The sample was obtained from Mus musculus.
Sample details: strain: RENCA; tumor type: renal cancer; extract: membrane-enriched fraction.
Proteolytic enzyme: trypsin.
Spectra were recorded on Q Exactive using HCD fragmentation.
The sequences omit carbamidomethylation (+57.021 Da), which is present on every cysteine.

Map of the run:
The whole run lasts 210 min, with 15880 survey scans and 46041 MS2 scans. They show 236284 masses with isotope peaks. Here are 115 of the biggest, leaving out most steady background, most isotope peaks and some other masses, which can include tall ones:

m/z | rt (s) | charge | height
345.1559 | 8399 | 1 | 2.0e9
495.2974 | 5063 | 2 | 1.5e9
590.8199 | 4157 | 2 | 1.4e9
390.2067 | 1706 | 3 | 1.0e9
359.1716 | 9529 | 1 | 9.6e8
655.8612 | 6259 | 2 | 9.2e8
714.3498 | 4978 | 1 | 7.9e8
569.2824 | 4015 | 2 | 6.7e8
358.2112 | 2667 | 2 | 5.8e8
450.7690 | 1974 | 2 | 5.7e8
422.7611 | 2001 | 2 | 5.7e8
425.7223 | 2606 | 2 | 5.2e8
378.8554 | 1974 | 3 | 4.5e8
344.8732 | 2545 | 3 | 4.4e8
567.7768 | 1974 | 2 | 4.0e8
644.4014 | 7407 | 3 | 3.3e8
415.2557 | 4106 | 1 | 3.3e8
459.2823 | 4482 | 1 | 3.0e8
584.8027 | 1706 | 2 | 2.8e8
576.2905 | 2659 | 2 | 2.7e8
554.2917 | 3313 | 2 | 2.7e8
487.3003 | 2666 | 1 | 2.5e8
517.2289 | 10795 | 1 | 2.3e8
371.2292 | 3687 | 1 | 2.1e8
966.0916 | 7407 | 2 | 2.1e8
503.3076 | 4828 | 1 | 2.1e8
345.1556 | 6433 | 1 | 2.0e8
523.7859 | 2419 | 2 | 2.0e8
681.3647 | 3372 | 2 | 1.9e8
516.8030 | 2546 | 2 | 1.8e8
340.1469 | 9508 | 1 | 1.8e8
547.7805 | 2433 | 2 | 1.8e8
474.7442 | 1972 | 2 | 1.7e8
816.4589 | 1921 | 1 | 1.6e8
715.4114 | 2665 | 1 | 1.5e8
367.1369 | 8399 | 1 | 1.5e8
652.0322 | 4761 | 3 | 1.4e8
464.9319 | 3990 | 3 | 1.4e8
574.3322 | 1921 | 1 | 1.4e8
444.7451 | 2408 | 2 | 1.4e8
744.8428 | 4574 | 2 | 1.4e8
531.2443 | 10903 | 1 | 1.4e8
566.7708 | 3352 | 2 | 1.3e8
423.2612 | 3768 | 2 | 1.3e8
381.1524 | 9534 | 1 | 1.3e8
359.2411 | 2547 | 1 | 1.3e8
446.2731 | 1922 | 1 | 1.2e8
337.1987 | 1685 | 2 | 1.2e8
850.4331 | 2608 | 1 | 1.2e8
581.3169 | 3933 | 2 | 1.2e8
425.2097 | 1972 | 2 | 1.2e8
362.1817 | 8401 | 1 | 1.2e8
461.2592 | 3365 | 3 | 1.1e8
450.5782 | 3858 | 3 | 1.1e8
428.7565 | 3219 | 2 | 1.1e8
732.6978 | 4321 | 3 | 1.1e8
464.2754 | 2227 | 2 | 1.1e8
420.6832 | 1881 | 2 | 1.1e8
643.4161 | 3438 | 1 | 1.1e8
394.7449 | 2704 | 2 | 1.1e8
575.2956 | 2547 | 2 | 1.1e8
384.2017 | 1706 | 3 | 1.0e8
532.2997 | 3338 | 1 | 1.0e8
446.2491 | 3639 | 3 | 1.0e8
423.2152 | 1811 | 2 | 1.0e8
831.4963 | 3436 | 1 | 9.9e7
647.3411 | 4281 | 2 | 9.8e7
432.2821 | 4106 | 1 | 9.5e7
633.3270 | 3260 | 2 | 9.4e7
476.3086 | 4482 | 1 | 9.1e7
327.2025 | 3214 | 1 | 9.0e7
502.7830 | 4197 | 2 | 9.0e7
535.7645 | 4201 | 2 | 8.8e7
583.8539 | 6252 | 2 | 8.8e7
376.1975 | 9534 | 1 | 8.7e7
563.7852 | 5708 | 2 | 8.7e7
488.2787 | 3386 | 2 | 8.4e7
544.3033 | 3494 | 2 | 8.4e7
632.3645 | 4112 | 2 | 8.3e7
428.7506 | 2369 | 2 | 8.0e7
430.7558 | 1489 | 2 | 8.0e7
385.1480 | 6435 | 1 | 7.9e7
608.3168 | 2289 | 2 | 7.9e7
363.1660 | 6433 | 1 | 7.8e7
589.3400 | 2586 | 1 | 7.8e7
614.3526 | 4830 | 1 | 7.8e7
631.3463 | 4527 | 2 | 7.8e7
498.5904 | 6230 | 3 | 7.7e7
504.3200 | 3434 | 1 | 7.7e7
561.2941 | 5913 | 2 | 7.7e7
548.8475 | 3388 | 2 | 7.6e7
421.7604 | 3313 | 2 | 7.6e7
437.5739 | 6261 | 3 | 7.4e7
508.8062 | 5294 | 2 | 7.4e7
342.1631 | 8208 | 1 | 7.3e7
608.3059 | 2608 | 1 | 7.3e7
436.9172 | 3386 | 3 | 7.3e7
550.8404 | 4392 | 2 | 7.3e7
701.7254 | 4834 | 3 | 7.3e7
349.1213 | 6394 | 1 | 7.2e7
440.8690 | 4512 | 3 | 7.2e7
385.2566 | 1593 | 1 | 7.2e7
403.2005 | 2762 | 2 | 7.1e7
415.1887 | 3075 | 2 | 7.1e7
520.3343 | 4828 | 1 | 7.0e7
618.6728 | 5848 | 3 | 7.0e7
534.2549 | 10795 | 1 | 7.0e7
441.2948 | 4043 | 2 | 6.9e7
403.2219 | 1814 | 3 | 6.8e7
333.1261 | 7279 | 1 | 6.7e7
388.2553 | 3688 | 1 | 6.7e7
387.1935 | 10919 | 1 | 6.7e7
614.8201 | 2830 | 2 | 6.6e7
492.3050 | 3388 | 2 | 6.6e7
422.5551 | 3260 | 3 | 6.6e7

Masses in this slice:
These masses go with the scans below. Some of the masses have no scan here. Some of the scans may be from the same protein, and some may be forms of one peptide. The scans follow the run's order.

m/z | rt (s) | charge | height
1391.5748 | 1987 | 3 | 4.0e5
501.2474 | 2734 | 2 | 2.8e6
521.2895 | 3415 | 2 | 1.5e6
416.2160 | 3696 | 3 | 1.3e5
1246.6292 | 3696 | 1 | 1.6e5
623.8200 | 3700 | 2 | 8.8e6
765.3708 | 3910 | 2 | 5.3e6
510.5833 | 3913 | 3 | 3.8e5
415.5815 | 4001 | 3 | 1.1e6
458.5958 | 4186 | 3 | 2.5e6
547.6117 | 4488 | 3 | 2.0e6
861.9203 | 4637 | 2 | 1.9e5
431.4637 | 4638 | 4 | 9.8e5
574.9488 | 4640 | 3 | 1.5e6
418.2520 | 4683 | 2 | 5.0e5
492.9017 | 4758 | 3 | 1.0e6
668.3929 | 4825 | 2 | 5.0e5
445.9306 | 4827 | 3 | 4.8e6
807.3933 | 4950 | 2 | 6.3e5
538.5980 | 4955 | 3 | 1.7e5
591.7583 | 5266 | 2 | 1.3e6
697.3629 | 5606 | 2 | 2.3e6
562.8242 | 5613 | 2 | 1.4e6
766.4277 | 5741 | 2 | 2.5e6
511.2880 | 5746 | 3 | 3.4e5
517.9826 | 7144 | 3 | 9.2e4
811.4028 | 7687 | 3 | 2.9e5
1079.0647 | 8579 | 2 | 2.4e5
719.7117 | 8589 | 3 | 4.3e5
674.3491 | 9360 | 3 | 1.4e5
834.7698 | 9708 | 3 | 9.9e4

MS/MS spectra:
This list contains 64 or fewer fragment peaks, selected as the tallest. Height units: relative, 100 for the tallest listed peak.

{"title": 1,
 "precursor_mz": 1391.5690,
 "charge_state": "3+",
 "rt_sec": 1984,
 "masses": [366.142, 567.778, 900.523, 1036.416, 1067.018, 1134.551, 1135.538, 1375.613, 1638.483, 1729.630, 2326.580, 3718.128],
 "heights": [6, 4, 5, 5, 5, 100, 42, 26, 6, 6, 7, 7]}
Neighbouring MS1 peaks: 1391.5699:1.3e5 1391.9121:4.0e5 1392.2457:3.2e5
Peak annotations: no ion series assigned
Best hit: no reliable match

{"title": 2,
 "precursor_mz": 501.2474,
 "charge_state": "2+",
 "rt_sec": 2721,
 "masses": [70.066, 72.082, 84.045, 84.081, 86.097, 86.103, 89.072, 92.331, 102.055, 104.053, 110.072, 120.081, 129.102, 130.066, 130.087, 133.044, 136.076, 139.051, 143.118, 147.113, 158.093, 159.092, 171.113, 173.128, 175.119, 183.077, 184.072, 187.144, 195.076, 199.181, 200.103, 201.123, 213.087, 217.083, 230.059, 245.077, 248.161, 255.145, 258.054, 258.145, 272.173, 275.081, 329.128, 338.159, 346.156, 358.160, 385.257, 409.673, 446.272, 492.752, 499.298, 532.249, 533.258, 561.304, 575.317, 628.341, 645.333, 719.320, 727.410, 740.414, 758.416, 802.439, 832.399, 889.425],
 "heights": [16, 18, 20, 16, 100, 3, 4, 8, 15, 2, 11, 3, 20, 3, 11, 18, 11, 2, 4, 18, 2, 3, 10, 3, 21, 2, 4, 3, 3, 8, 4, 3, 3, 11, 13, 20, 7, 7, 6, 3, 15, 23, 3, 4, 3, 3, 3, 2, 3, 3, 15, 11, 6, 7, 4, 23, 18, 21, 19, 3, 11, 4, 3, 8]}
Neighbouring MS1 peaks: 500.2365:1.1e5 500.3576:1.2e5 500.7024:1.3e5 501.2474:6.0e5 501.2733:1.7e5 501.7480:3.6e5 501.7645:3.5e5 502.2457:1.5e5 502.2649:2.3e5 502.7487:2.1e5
Peak annotations: [(175.12, "y1 +R"), (272.17, "y2 +P"), (385.26, "y3 +L"), (499.30, "y4 +N"), (628.34, "y5 +E"), (727.41, "y6 +V"), (275.08, "b2 +CN"), (158.09, "y1-NH3"), (255.15, "y2-NH3"), (258.05, "b2-NH3"), (133.04, "a1"), (346.16, "a3"), (70.07, "immonium P"), (72.08, "immonium V"), (84.05, "immonium E-H2O"), (86.10, "immonium L/I"), (102.06, "immonium E")]
Best hit: CNVENLPR 0.99
Protein: Golgi apparatus protein 1 (Glg1, Q61543)

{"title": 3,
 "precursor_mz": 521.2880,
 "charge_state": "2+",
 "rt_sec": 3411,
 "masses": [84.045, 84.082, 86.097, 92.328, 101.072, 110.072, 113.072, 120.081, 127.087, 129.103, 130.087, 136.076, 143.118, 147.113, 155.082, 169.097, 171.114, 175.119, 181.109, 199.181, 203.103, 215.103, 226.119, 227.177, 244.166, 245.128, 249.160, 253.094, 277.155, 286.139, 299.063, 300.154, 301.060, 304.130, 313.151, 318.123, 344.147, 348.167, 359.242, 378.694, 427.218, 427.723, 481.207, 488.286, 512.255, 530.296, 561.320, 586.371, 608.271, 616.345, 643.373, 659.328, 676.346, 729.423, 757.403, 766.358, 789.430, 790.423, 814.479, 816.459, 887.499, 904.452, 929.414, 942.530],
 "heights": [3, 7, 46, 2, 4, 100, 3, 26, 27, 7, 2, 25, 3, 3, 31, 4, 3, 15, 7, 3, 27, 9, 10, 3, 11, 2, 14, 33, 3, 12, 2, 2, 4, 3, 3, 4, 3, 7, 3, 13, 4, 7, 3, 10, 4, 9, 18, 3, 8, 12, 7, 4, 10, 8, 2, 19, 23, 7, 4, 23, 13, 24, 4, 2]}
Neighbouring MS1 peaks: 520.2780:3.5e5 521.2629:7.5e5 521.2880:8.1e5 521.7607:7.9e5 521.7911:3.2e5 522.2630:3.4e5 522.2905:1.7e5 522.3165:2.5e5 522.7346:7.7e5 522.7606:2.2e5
Peak annotations: [(175.12, "y1 +R"), (359.24, "y3 +AI"), (488.29, "y4 +E"), (616.35, "y5 +Q"), (729.42, "y6 +L"), (816.46, "y7 +S"), (887.50, "y8 +A"), (155.08, "b2 +GP"), (226.12, "b3 +A"), (313.15, "b4 +S"), (127.09, "a2"), (84.05, "immonium E-H2O"), (86.10, "immonium L/I"), (101.07, "immonium Q")]
Best hit: GPASLQEAIR 0.99
Protein: Mitochondrial potassium channel (Ccdc51, Q3URS9)
Further peaks fit a co-eluting peptide: HDLDLICR [z=2] - b2 253.09, b4 481.21, y4 561.32, y5 676.35, y6 789.43

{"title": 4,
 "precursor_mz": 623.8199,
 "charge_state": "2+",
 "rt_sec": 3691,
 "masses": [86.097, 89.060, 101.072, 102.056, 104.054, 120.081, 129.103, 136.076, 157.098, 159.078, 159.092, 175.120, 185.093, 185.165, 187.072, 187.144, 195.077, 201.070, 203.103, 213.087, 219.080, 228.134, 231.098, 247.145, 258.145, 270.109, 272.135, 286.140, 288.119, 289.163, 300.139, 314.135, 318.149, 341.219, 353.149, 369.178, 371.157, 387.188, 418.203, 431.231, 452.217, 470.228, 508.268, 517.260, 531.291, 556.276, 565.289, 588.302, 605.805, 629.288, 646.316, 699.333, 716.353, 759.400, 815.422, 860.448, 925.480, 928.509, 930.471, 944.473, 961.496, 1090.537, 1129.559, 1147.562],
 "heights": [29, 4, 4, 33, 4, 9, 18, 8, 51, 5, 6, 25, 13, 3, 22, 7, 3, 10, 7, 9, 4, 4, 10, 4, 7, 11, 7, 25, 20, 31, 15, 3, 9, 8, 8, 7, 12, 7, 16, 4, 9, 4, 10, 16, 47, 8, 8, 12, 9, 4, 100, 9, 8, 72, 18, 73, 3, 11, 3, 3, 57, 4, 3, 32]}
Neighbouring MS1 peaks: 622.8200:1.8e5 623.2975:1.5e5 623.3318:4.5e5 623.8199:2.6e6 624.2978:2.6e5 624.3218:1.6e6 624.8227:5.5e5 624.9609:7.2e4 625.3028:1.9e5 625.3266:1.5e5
Peak annotations: [(175.12, "y1 +R"), (289.16, "y2 +N"), (418.20, "y3 +E"), (531.29, "y4 +L"), (646.32, "y5 +D"), (759.40, "y6 +I"), (860.45, "y7 +T"), (961.50, "y8 +T"), (1090.54, "y9 +E"), (1147.56, "y10 +G"), (157.10, "b2 +VG"), (286.14, "b3 +E"), (387.19, "b4 +T"), (716.35, "b7 +TID"), (272.14, "y2-NH3"), (629.29, "y5-NH3"), (944.47, "y8-NH3"), (1129.56, "y10-H2O"), (369.18, "b4-H2O"), (470.23, "b5-H2O"), (129.10, "a2"), (258.15, "a3"), (159.08, "int. GE-CO"), (185.09, "int. TT-H2O"), (187.07, "int. GE"), (203.10, "int. TT"), (213.09, "int. ET-H2O"), (231.10, "int. ET"), (270.11, "int. GET-H2O"), (288.12, "int. GET"), (86.10, "immonium L/I"), (102.06, "immonium E")]
Best hit: VGETTIDLENR 0.99
Protein: Myoferlin (Myof, Q69ZN7)

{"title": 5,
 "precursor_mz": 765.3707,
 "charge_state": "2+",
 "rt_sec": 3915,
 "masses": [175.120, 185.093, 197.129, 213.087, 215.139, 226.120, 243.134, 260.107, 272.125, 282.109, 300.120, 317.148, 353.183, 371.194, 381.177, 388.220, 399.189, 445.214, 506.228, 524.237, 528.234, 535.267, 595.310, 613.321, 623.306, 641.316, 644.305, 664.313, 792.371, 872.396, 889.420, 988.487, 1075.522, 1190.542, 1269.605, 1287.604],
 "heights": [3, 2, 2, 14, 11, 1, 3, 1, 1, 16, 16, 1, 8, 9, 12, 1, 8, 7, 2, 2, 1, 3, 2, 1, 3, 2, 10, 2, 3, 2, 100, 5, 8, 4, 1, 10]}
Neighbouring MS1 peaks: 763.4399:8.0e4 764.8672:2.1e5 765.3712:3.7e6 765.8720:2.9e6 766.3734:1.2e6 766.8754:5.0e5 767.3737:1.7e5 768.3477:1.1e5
Peak annotations: [(175.12, "y1 +R"), (535.27, "y4 +CTV"), (664.31, "y5 +E"), (792.37, "y6 +Q"), (889.42, "y7 +P"), (445.21, "y7++"), (988.49, "y8 +V"), (1075.52, "y9 +S"), (1190.54, "y10 +D"), (1287.60, "y11 +P"), (644.31, "y11++"), (243.13, "b2 +EL"), (641.32, "b6"), (872.40, "y7-NH3"), (524.24, "b5-H2O"), (623.31, "b6-H2O"), (215.14, "a2"), (613.32, "a6"), (185.09, "int. PD-CO"), (197.13, "int. VP"), (213.09, "int. PD"), (226.12, "int. PQ"), (282.11, "int. PDS-H2O"), (300.12, "int. PDS"), (399.19, "int. PDSV")]
Best hit: ELPDSVPQECTVR 0.99
Protein: Myoferlin (Myof, Q69ZN7)

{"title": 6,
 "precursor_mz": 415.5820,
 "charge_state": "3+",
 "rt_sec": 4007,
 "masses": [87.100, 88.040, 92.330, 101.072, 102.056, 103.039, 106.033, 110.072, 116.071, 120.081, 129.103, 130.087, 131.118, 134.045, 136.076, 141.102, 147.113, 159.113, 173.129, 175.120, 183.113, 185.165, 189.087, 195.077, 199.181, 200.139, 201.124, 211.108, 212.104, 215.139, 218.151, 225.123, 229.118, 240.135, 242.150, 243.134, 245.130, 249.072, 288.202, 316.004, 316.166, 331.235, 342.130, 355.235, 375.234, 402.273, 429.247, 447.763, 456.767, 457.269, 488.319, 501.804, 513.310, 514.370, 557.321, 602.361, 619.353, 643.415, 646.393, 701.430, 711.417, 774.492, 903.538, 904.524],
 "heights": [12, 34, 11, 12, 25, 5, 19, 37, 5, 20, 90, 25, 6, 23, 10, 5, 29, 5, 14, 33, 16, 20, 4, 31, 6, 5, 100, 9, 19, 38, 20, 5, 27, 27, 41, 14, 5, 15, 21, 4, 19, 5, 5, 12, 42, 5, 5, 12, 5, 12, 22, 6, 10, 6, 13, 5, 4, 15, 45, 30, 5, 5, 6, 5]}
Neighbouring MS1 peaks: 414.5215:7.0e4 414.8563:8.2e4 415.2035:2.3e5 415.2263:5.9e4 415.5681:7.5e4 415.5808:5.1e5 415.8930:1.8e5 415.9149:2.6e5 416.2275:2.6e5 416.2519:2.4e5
Peak annotations: [(147.11, "y1 +K"), (218.15, "y2 +A"), (331.24, "y3 +I"), (402.27, "y4 +A"), (646.39, "y6 +PF"), (774.49, "y7 +K"), (903.54, "y8 +E"), (501.80, "y9++ +V"), (243.13, "b2 +IE"), (129.10, "y1-H2O"), (130.09, "y1-NH3"), (200.14, "y2-H2O"), (201.12, "y2-NH3"), (557.32, "y10-H2O++"), (225.12, "b2-H2O"), (215.14, "a2"), (316.17, "int. PFA"), (102.06, "immonium E"), (120.08, "immonium F")]
Best hit: IEVEKPFAIAK 0.99
Protein: Peptidyl-prolyl cis-trans isomerase B (Ppib, P24369)

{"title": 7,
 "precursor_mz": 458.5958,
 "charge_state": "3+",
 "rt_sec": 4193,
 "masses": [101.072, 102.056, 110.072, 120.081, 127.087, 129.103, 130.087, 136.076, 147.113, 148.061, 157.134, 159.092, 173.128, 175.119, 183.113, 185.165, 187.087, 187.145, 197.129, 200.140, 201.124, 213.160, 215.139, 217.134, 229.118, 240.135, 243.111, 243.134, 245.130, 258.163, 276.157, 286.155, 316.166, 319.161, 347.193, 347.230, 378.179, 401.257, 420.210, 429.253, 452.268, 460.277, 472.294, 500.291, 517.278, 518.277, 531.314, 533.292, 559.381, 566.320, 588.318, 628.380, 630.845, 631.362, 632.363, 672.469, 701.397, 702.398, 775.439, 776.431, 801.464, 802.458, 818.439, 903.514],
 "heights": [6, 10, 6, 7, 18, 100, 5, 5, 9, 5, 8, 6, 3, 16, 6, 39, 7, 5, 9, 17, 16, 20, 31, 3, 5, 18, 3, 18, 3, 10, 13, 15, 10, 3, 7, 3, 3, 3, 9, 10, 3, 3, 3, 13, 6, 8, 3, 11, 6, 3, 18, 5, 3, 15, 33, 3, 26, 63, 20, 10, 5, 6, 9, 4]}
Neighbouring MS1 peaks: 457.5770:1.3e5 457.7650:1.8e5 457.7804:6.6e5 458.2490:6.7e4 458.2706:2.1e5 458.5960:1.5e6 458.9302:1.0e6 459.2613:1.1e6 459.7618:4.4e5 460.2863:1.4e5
Compared with scan 6, this peptide measures about 129.04 Da heavier. The peaks in common include that scan's b2. Moved by the same mass: that scan's y1 to 276.16 (y2 here), y2 to 347.19 (y3 here), y3 to 460.28 (y4 here), y4 to 531.31 (y5 here), y6 to 775.44 (y7 here).
Peak annotations: [(148.06, "y1 +E"), (276.16, "y2 +K"), (347.19, "y3 +A"), (460.28, "y4 +I"), (531.31, "y5 +A"), (775.44, "y7 +PF"), (452.27, "y8++ +K"), (566.32, "y10++ +VE"), (630.85, "y11++ +E"), (243.13, "b2 +IE"), (215.14, "a2"), (102.06, "immonium E"), (120.08, "immonium F")]
Best hit: IEVEKPFAIAKE 0.99
Protein: Peptidyl-prolyl cis-trans isomerase B (Ppib, P24369)

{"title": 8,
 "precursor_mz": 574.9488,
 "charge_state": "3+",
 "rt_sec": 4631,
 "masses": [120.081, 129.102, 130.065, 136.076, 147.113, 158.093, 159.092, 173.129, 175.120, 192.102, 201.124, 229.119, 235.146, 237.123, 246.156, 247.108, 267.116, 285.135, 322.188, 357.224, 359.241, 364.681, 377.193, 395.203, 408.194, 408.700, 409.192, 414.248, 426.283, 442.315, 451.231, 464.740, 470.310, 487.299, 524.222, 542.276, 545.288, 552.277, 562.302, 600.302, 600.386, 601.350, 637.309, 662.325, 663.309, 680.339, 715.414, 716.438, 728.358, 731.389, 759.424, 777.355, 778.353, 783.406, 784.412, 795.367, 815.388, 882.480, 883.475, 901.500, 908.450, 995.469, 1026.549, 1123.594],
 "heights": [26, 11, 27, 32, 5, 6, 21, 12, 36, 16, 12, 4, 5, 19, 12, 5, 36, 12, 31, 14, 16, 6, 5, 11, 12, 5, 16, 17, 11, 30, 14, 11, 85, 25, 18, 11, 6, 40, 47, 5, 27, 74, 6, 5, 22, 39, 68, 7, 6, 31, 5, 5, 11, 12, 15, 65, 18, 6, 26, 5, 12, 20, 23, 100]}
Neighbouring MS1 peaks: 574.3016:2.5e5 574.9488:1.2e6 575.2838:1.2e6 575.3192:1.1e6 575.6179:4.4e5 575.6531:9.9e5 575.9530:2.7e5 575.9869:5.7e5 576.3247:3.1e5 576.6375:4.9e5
Peak annotations: [(175.12, "y1 +R"), (322.19, "y2 +F"), (451.23, "y3 +E"), (552.28, "y4 +T"), (680.34, "y5 +Q"), (795.37, "y6 +D"), (908.45, "y7 +I"), (395.20, "b3 +KEH"), (542.28, "b4 +F"), (728.36, "b5 +W"), (364.68, "b5++"), (815.39, "b6 +S"), (408.19, "b6++"), (464.74, "b7++ +I"), (158.09, "y1-NH3"), (662.33, "y5-H2O"), (663.31, "y5-NH3"), (777.36, "y6-H2O"), (377.19, "b3-H2O"), (120.08, "immonium F"), (159.09, "immonium W")]
Best hit: KEHFWSIDQTEFR 0.99
Protein: Myoferlin (Myof, Q69ZN7)

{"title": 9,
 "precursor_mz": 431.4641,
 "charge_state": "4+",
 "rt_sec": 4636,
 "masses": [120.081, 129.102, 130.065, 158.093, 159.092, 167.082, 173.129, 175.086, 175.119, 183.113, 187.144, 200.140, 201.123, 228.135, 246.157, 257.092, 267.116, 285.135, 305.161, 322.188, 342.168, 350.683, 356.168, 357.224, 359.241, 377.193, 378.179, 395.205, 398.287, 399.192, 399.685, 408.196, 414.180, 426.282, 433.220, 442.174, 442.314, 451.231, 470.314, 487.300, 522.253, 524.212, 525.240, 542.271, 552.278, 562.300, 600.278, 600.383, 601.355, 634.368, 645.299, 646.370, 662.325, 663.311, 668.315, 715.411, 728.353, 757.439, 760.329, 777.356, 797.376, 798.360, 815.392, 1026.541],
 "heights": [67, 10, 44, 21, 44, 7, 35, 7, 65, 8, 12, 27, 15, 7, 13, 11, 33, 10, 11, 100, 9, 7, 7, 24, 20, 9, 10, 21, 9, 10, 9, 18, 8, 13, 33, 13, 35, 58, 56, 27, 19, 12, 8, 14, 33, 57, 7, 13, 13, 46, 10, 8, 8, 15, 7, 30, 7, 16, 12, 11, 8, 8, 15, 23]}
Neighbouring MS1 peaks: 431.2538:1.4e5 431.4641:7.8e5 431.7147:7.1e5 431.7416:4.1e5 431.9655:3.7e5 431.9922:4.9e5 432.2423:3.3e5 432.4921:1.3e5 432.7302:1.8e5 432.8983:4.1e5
Same neutral mass as scan 8, at another charge and at about the same time. Recurring here: that scan's b4, b5, b6, b6++, y1, y2, y3 and y4.
Peak annotations: [(175.12, "y1 +R"), (322.19, "y2 +F"), (451.23, "y3 +E"), (552.28, "y4 +T"), (395.21, "b3 +KEH"), (542.27, "b4 +F"), (728.35, "b5 +W"), (815.39, "b6 +S"), (408.20, "b6++"), (522.25, "b8++ +ID"), (158.09, "y1-NH3"), (305.16, "y2-NH3"), (433.22, "y3-H2O"), (662.33, "y5-H2O"), (663.31, "y5-NH3"), (777.36, "y6-H2O"), (377.19, "b3-H2O"), (378.18, "b3-NH3"), (356.17, "b5-NH3++"), (797.38, "b6-H2O"), (798.36, "b6-NH3"), (399.19, "b6-H2O++"), (399.69, "b6-NH3++"), (173.13, "int. SI-CO"), (183.11, "int. SI-H2O"), (201.12, "int. SI"), (285.14, "int. HF"), (414.18, "int. EHF"), (120.08, "immonium F"), (159.09, "immonium W")]
Best hit: KEHFWSIDQTEFR 0.99
Protein: Myoferlin (Myof, Q69ZN7)

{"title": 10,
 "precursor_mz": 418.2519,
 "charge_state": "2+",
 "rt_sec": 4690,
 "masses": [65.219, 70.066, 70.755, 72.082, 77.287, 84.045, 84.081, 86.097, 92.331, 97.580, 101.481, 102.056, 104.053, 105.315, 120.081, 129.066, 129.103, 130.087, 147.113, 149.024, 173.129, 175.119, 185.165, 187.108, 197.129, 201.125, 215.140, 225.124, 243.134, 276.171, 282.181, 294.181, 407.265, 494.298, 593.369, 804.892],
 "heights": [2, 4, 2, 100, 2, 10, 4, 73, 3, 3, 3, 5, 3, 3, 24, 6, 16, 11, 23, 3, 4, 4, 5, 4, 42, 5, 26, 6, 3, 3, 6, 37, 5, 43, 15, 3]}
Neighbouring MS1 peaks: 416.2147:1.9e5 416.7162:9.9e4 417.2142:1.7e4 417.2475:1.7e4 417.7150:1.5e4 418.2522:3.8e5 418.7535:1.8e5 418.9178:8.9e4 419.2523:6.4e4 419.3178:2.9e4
Peak annotations: [(147.11, "y1 +K"), (294.18, "y2 +F"), (407.27, "y3 +I"), (494.30, "y4 +S"), (593.37, "y5 +V"), (243.13, "b2 +EI"), (129.10, "y1-H2O"), (130.09, "y1-NH3"), (276.17, "y2-H2O"), (225.12, "b2-H2O"), (102.06, "a1"), (215.14, "a2"), (173.13, "int. SI-CO"), (187.11, "int. VS"), (201.13, "int. SI"), (72.08, "immonium V"), (84.05, "immonium E-H2O"), (84.08, "immonium K-NH3"), (86.10, "immonium L/I"), (120.08, "immonium F")]
Best hit: EIVSIFK 0.99
Protein: GPI ethanolamine phosphate transferase 1 (Pign, Q9R1S3)

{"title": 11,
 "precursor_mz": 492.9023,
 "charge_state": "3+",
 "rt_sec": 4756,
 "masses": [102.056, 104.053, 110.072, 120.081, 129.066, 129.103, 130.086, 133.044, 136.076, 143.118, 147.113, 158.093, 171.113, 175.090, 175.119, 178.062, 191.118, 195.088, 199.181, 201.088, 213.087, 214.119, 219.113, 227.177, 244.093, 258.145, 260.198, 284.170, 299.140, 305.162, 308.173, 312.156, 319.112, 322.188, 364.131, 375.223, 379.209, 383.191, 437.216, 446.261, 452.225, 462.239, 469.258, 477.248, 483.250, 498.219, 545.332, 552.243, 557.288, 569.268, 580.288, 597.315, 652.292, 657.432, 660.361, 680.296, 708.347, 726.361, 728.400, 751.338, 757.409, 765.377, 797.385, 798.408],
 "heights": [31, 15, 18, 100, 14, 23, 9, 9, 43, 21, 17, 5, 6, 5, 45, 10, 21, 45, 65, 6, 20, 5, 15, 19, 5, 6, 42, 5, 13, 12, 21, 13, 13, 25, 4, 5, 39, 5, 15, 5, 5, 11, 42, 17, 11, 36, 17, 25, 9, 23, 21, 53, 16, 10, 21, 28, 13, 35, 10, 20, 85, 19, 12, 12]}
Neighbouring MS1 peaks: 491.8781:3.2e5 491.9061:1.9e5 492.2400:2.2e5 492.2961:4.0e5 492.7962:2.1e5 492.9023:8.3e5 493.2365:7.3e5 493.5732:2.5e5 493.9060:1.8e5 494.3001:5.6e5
Peak annotations: no ion series assigned
Best hit: not identified

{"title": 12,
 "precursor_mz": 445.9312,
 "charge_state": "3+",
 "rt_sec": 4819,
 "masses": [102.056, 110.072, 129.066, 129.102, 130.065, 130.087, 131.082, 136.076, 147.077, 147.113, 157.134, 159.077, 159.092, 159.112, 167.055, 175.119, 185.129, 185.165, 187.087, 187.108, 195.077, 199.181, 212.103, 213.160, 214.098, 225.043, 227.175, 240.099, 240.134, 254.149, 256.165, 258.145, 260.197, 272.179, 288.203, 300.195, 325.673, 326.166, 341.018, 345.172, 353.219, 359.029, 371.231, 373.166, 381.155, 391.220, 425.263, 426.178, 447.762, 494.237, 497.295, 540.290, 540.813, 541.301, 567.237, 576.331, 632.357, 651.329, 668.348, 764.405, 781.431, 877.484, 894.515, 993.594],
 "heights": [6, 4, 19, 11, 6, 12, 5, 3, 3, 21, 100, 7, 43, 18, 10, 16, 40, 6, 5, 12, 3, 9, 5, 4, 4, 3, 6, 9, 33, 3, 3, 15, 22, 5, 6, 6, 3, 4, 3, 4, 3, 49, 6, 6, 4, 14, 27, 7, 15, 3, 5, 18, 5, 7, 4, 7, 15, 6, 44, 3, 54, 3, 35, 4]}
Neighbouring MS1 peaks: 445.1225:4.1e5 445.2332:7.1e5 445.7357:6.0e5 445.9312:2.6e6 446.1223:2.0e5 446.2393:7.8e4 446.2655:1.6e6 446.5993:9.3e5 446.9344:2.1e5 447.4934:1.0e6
Peak annotations: [(175.12, "y1 +R"), (288.20, "y2 +I"), (425.26, "y3 +H"), (540.29, "y4 +D"), (668.35, "y5 +Q"), (781.43, "y6 +L"), (391.22, "y6++"), (894.52, "y7 +L"), (447.76, "y7++"), (993.59, "y8 +V"), (497.30, "y8++"), (540.81, "y9++ +S"), (576.33, "y10++ +A"), (185.13, "b2 +AL"), (256.17, "b3 +A"), (325.67, "y5-H2O++"), (326.17, "y5-NH3++"), (764.41, "y6-NH3"), (877.48, "y7-NH3"), (157.13, "a2"), (131.08, "int. AS-CO"), (159.08, "int. AS"), (159.11, "int. SV-CO"), (185.17, "int. VL-CO"), (187.11, "int. SV"), (199.18, "int. LL-CO"), (213.16, "int. VL"), (227.18, "int. LL"), (240.13, "int. ASV-H2O"), (258.15, "int. ASV"), (371.23, "int. LASV"), (381.16, "int. QDH"), (494.24, "int. LQDH"), (110.07, "immonium H")]
Best hit: ALASVLLQDHIR 0.99
Protein: Atlastin-3 (Atl3, Q91YH5)

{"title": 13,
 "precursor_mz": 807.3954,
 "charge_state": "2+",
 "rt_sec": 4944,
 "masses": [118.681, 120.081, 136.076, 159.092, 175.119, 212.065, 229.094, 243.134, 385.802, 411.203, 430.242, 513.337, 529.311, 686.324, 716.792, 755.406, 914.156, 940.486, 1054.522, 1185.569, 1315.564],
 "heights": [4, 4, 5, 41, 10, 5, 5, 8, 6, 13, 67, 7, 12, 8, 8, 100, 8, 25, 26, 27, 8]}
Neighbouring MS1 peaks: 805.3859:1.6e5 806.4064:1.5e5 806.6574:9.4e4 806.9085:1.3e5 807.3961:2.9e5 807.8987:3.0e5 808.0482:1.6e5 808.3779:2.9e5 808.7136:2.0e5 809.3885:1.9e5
Peak annotations: [(175.12, "y1 +R"), (430.24, "y4 +PGT"), (529.31, "y5 +V"), (755.41, "y7 +PE"), (940.49, "y9 +GQ"), (1054.52, "y10 +N"), (1185.57, "y11 +M"), (686.32, "y12++ +W"), (243.13, "b2 +EI"), (411.20, "b3-H2O"), (159.09, "immonium W")]
Best hit: EIWMNGQPEVPGTR 0.99
Protein: Protein eva-1 homolog A (Eva1a, Q91WM6)

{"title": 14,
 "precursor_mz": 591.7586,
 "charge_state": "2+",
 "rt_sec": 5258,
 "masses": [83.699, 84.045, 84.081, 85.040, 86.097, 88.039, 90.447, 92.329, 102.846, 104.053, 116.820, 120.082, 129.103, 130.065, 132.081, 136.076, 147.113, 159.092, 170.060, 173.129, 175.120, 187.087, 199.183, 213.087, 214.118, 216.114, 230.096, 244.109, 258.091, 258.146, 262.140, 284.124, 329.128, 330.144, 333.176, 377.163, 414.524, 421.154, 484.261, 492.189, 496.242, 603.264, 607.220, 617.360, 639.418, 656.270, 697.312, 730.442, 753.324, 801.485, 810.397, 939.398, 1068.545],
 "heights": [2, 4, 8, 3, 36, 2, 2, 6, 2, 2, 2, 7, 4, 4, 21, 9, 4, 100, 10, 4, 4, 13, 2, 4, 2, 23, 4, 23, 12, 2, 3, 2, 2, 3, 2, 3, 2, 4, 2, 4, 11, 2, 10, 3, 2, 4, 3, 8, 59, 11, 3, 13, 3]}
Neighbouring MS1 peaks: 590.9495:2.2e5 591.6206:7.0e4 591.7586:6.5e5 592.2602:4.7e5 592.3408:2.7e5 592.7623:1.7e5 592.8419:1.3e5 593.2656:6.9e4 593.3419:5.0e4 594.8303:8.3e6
Peak annotations: [(147.11, "y1 +K"), (262.14, "y2 +D"), (333.18, "y3 +A"), (496.24, "y4 +Y"), (656.27, "y5 +C"), (753.32, "y6 +P"), (377.16, "y6++"), (939.40, "y7 +W"), (244.11, "b2 +GW"), (129.10, "y1-H2O"), (216.11, "a2"), (230.10, "int. PC-CO"), (258.09, "int. PC"), (421.15, "int. PCY"), (492.19, "int. PCYA"), (607.22, "int. PCYAD"), (84.08, "immonium K-NH3"), (88.04, "immonium D"), (136.08, "immonium Y"), (159.09, "immonium W")]
Best hit: GWWPCYADK 0.99
Protein: Myoferlin (Myof, Q69ZN7)

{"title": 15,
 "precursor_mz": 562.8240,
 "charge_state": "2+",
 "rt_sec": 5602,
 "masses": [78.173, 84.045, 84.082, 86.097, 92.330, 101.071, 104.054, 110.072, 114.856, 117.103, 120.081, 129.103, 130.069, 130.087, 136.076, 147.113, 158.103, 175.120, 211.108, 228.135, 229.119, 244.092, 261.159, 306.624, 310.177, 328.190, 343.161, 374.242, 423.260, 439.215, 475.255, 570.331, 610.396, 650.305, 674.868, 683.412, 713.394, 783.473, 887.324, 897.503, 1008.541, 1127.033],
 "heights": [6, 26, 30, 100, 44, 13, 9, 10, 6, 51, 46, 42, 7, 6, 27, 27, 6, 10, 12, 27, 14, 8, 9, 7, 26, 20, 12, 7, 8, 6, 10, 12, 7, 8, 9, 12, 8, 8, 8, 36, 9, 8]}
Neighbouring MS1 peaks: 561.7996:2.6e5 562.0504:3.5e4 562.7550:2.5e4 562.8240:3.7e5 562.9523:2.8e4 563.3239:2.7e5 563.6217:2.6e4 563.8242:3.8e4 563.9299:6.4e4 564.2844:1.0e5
Peak annotations: [(147.11, "y1 +K"), (310.18, "y2 +Y"), (423.26, "y3 +L"), (570.33, "y4 +F"), (683.41, "y5 +L"), (897.50, "y7 +DV"), (228.14, "b2 +VQ"), (343.16, "b3 +D"), (129.10, "y1-H2O"), (130.09, "y1-NH3"), (1008.54, "y8-NH3"), (211.11, "b2-NH3"), (244.09, "int. QD"), (261.16, "int. LF"), (374.24, "int. LFL"), (475.26, "int. DVLF"), (84.05, "immonium Q-NH3"), (84.08, "immonium K-NH3"), (86.10, "immonium L/I"), (101.07, "immonium Q"), (120.08, "immonium F"), (136.08, "immonium Y")]
Best hit: VQDVLFLYK 0.99
Protein: Protein FAM234A (Fam234a, Q8C0Z1)

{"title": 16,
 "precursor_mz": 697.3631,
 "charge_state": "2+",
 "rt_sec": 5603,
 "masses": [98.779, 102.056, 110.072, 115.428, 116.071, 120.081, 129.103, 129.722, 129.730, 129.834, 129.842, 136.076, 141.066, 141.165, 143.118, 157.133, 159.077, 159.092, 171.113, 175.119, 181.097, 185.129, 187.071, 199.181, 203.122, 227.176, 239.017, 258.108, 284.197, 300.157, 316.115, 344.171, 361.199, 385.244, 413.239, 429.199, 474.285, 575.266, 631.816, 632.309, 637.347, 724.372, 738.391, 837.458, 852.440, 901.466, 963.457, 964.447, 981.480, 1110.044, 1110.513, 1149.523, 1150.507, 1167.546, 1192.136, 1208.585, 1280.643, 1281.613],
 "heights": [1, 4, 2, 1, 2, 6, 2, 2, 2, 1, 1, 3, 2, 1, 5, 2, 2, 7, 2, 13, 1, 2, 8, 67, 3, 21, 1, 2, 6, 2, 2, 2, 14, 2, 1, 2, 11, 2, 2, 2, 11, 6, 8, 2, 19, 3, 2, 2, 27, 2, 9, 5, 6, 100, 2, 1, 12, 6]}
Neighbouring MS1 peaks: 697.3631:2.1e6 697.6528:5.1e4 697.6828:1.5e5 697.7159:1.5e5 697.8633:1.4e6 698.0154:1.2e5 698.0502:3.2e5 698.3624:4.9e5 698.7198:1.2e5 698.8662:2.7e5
Peak annotations: [(175.12, "y1 +R"), (1110.51, "y9"), (1167.55, "y10 +G"), (227.18, "b2 +LL"), (284.20, "b3 +G"), (575.27, "y10-H2O++"), (631.82, "y11-H2O++"), (632.31, "y11-NH3++"), (199.18, "a2"), (143.12, "int. LG-CO"), (171.11, "int. LG"), (102.06, "immonium E"), (120.08, "immonium F"), (159.09, "immonium W")]
Best hit: LLGDSTFEWVAR 0.90
Protein: ER degradation-enhancing alpha-mannosidase-like protein 1 (Edem1, Q925U4)

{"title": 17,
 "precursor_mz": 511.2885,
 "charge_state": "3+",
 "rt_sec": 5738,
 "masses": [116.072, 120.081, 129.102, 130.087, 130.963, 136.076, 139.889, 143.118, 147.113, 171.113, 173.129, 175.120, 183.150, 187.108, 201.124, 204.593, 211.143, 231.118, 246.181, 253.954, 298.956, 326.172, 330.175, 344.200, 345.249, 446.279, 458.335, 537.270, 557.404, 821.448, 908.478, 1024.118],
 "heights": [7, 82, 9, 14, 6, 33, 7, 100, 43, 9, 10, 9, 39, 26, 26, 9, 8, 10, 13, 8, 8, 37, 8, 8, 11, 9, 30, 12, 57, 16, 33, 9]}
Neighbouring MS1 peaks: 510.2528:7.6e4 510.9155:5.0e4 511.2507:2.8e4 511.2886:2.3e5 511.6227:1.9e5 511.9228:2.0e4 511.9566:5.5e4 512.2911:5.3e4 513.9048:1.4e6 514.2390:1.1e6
Peak annotations: [(147.11, "y1 +K"), (246.18, "y2 +V"), (345.25, "y3 +V"), (173.13, "y3++"), (458.34, "y4 +I"), (557.40, "y5 +V"), (171.11, "b2 +GI"), (129.10, "y1-H2O"), (130.09, "y1-NH3"), (143.12, "a2"), (183.15, "int. IP-CO"), (211.14, "int. IP"), (231.12, "int. MV"), (326.17, "int. PLD"), (344.20, "int. MVI")]
Best hit: GIPLDSSSSMVIVVK 0.90
Protein: a variant or close relative of Myoferlin (Myof, Q69ZN7)

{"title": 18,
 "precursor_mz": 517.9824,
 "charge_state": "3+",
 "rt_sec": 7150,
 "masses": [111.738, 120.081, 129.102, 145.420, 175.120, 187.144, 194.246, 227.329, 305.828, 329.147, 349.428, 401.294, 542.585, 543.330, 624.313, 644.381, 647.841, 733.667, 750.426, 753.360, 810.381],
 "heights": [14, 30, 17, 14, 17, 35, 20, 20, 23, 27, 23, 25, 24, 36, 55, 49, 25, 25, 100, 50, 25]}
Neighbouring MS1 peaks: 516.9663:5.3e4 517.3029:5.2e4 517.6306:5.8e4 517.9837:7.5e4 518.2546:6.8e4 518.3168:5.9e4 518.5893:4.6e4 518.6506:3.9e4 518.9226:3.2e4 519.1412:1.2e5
Peak annotations: no ion series assigned
Best hit: unknown

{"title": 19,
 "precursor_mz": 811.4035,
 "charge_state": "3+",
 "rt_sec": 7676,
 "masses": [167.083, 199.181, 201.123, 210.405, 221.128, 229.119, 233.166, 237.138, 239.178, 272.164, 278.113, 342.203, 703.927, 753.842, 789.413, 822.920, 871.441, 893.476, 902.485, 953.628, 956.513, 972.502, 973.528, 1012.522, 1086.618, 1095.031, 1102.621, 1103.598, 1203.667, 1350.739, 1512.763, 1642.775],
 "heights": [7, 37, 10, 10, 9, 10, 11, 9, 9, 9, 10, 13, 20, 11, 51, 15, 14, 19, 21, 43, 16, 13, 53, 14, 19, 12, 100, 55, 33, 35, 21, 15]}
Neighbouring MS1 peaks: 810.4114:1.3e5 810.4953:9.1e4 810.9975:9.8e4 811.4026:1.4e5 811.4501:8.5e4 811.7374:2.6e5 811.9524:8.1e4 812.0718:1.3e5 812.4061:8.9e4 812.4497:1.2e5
Peak annotations: [(789.41, "y7"), (902.49, "y8 +L"), (973.53, "y9 +A"), (1086.62, "y10 +L"), (871.44, "y15++"), (229.12, "b2 +LD"), (956.51, "y9-NH3"), (201.12, "a2")]
Best hit: LDYNNAVMYDFLALGDINKDK 0.90
Protein: Protein FAM234A (Fam234a, Q8C0Z1)

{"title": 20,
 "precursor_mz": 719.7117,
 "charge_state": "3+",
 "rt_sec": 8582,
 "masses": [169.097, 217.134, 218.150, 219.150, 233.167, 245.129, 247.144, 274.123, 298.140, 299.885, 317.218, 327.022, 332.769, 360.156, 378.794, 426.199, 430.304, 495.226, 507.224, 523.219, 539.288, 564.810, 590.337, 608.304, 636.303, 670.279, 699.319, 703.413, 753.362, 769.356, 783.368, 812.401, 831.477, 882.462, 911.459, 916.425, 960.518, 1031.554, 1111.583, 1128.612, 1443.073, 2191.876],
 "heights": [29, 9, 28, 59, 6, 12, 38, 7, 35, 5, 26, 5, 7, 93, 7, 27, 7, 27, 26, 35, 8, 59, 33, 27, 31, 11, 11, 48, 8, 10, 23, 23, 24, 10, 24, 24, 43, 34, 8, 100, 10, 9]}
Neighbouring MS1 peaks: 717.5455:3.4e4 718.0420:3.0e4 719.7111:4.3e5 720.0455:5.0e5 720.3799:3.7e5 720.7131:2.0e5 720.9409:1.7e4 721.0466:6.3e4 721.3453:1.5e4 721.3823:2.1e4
Peak annotations: [(218.15, "y2 +AK"), (317.22, "y3 +V"), (430.30, "y4 +I"), (590.34, "y5 +C"), (703.41, "y6 +L"), (831.48, "y7 +Q"), (960.52, "y8 +E"), (1031.55, "y9 +A"), (1128.61, "y10 +P"), (564.81, "y10++"), (882.46, "y15++"), (247.14, "b2 +FV"), (753.36, "b6"), (916.43, "b7 +Y"), (1111.58, "y10-NH3"), (219.15, "a2"), (169.10, "int. PA"), (217.13, "int. FP-CO"), (245.13, "int. FP"), (274.12, "int. LC"), (298.14, "int. PAE"), (360.16, "int. PFD"), (426.20, "int. PAEQ"), (507.22, "int. FPFD"), (523.22, "int. PFDY"), (636.30, "int. PFDYL"), (699.32, "int. PAEQLC")]
Best hit: FVFPFDYLPAEQLCIVAK 0.99
Protein: Myoferlin (Myof, Q69ZN7)

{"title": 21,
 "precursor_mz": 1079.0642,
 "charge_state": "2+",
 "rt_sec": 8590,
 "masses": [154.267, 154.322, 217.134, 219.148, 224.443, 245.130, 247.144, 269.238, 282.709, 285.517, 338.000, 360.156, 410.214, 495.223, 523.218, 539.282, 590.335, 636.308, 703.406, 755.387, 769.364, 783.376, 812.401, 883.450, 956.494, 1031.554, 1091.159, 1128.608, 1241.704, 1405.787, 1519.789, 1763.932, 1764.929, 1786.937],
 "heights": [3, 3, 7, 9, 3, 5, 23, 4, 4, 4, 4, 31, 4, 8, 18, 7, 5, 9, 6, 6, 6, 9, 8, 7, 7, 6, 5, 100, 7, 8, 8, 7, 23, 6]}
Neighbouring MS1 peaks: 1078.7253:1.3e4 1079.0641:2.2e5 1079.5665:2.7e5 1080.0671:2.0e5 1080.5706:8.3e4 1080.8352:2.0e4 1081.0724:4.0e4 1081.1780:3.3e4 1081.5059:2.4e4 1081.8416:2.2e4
The same neutral mass as scan 20, in a different charge state and at about the same time. Recurring here: that scan's b2, y5, y6, y9 and y10.
Peak annotations: [(590.34, "y5"), (703.41, "y6 +L"), (1031.55, "y9 +AEQ"), (1128.61, "y10 +P"), (1241.70, "y11 +L"), (1519.79, "y13 +DY"), (1763.93, "y15 +PF"), (247.14, "b2 +FV"), (219.15, "a2"), (217.13, "int. FP-CO"), (245.13, "int. FP"), (360.16, "int. PFD"), (523.22, "int. PFDY"), (539.28, "int. PAEQL"), (636.31, "int. PFDYL")]
Best hit: FVFPFDYLPAEQLCIVAK 0.90
Protein: Myoferlin (Myof, Q69ZN7)

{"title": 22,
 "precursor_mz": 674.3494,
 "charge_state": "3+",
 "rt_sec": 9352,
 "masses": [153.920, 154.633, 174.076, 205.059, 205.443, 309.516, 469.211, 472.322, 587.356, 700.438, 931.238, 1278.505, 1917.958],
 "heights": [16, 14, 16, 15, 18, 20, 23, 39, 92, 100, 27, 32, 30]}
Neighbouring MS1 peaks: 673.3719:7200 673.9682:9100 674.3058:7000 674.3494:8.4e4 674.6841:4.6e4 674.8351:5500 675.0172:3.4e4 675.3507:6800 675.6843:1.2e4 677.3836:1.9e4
Peak annotations: [(472.32, "y4"), (587.36, "y5 +D"), (700.44, "y6 +I")]
Best hit: FDEVVSLCEELIDLALR 0.60
Protein: GPI ethanolamine phosphate transferase 1 (Pign, Q9R1S3), if the peptide is right

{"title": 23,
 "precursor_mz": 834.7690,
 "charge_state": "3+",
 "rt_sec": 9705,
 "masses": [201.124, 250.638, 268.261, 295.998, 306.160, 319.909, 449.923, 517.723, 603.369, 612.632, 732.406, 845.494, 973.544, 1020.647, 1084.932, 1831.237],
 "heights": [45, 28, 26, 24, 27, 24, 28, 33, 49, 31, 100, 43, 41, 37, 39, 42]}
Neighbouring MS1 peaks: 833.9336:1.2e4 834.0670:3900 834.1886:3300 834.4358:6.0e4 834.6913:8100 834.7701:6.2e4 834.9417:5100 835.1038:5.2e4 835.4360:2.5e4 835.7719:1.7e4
Peak annotations: [(306.16, "y2 +MR"), (603.37, "y5 +ALL"), (732.41, "y6 +E"), (845.49, "y7 +I"), (973.54, "y8 +Q"), (201.12, "a2")]
Best hit: DIVGNLTELESEDIQIEALLMR as its M+1 isotope 0.60
Protein: Golgi apparatus protein 1 (Glg1, Q61543), if the peptide is right

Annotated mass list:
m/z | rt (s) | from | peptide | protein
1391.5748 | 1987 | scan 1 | unassigned | -
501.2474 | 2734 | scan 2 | CNVENLPR | Glg1
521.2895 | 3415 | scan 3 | GPASLQEAIR | Ccdc51
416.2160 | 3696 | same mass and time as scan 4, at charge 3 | VGETTIDLENR | Myof
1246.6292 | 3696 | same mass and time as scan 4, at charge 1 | VGETTIDLENR | Myof
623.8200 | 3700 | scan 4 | VGETTIDLENR | Myof
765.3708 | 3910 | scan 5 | ELPDSVPQECTVR | Myof
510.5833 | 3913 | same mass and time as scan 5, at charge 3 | ELPDSVPQECTVR | Myof
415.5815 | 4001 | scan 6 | IEVEKPFAIAK | Ppib
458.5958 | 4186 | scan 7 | IEVEKPFAIAKE | Ppib
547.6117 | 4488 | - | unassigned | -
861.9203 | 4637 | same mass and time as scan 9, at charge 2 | KEHFWSIDQTEFR | Myof
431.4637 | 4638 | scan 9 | KEHFWSIDQTEFR | Myof
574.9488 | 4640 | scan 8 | KEHFWSIDQTEFR | Myof
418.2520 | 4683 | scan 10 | EIVSIFK | Pign
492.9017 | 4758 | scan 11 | unassigned | -
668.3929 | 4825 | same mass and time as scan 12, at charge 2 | ALASVLLQDHIR | Atl3
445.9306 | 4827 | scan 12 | ALASVLLQDHIR | Atl3
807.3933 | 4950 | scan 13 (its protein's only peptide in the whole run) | EIWMNGQPEVPGTR | Eva1a (rests on one peptide)
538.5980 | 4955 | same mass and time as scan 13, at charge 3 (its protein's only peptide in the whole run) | EIWMNGQPEVPGTR | Eva1a (rests on one peptide)
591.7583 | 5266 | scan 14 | GWWPCYADK | Myof
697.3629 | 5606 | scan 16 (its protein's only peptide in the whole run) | LLGDSTFEWVAR | Edem1 (rests on one peptide)
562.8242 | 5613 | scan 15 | VQDVLFLYK | Fam234a
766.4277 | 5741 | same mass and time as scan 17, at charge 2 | GIPLDSSSSMVIVVK | a variant or close relative of Myof
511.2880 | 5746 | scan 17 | GIPLDSSSSMVIVVK | a variant or close relative of Myof
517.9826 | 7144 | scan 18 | unassigned | -
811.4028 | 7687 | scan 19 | LDYNNAVMYDFLALGDINKDK | Fam234a
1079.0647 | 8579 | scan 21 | FVFPFDYLPAEQLCIVAK | Myof
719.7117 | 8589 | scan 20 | FVFPFDYLPAEQLCIVAK | Myof
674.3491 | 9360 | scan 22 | FDEVVSLCEELIDLALR (uncertain) | Pign, if the peptide is right
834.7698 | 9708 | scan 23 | DIVGNLTELESEDIQIEALLMR as its M+1 isotope (uncertain) | Glg1, if the peptide is right

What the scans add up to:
- Scans 4, 5, 8, 9, 14, 17, 20 and 21: 6 peptides of Myoferlin (Myof, Q69ZN7) or of its close relatives.
- Scans 6 and 7: 2 peptides of Peptidyl-prolyl cis-trans isomerase B (Ppib, P24369). These scans cover residues 205-216 of its 216 residues.
- Scans 15 and 19: 2 peptides of Protein FAM234A (Fam234a, Q8C0Z1). These scans cover residues 84-113 of its 555 residues.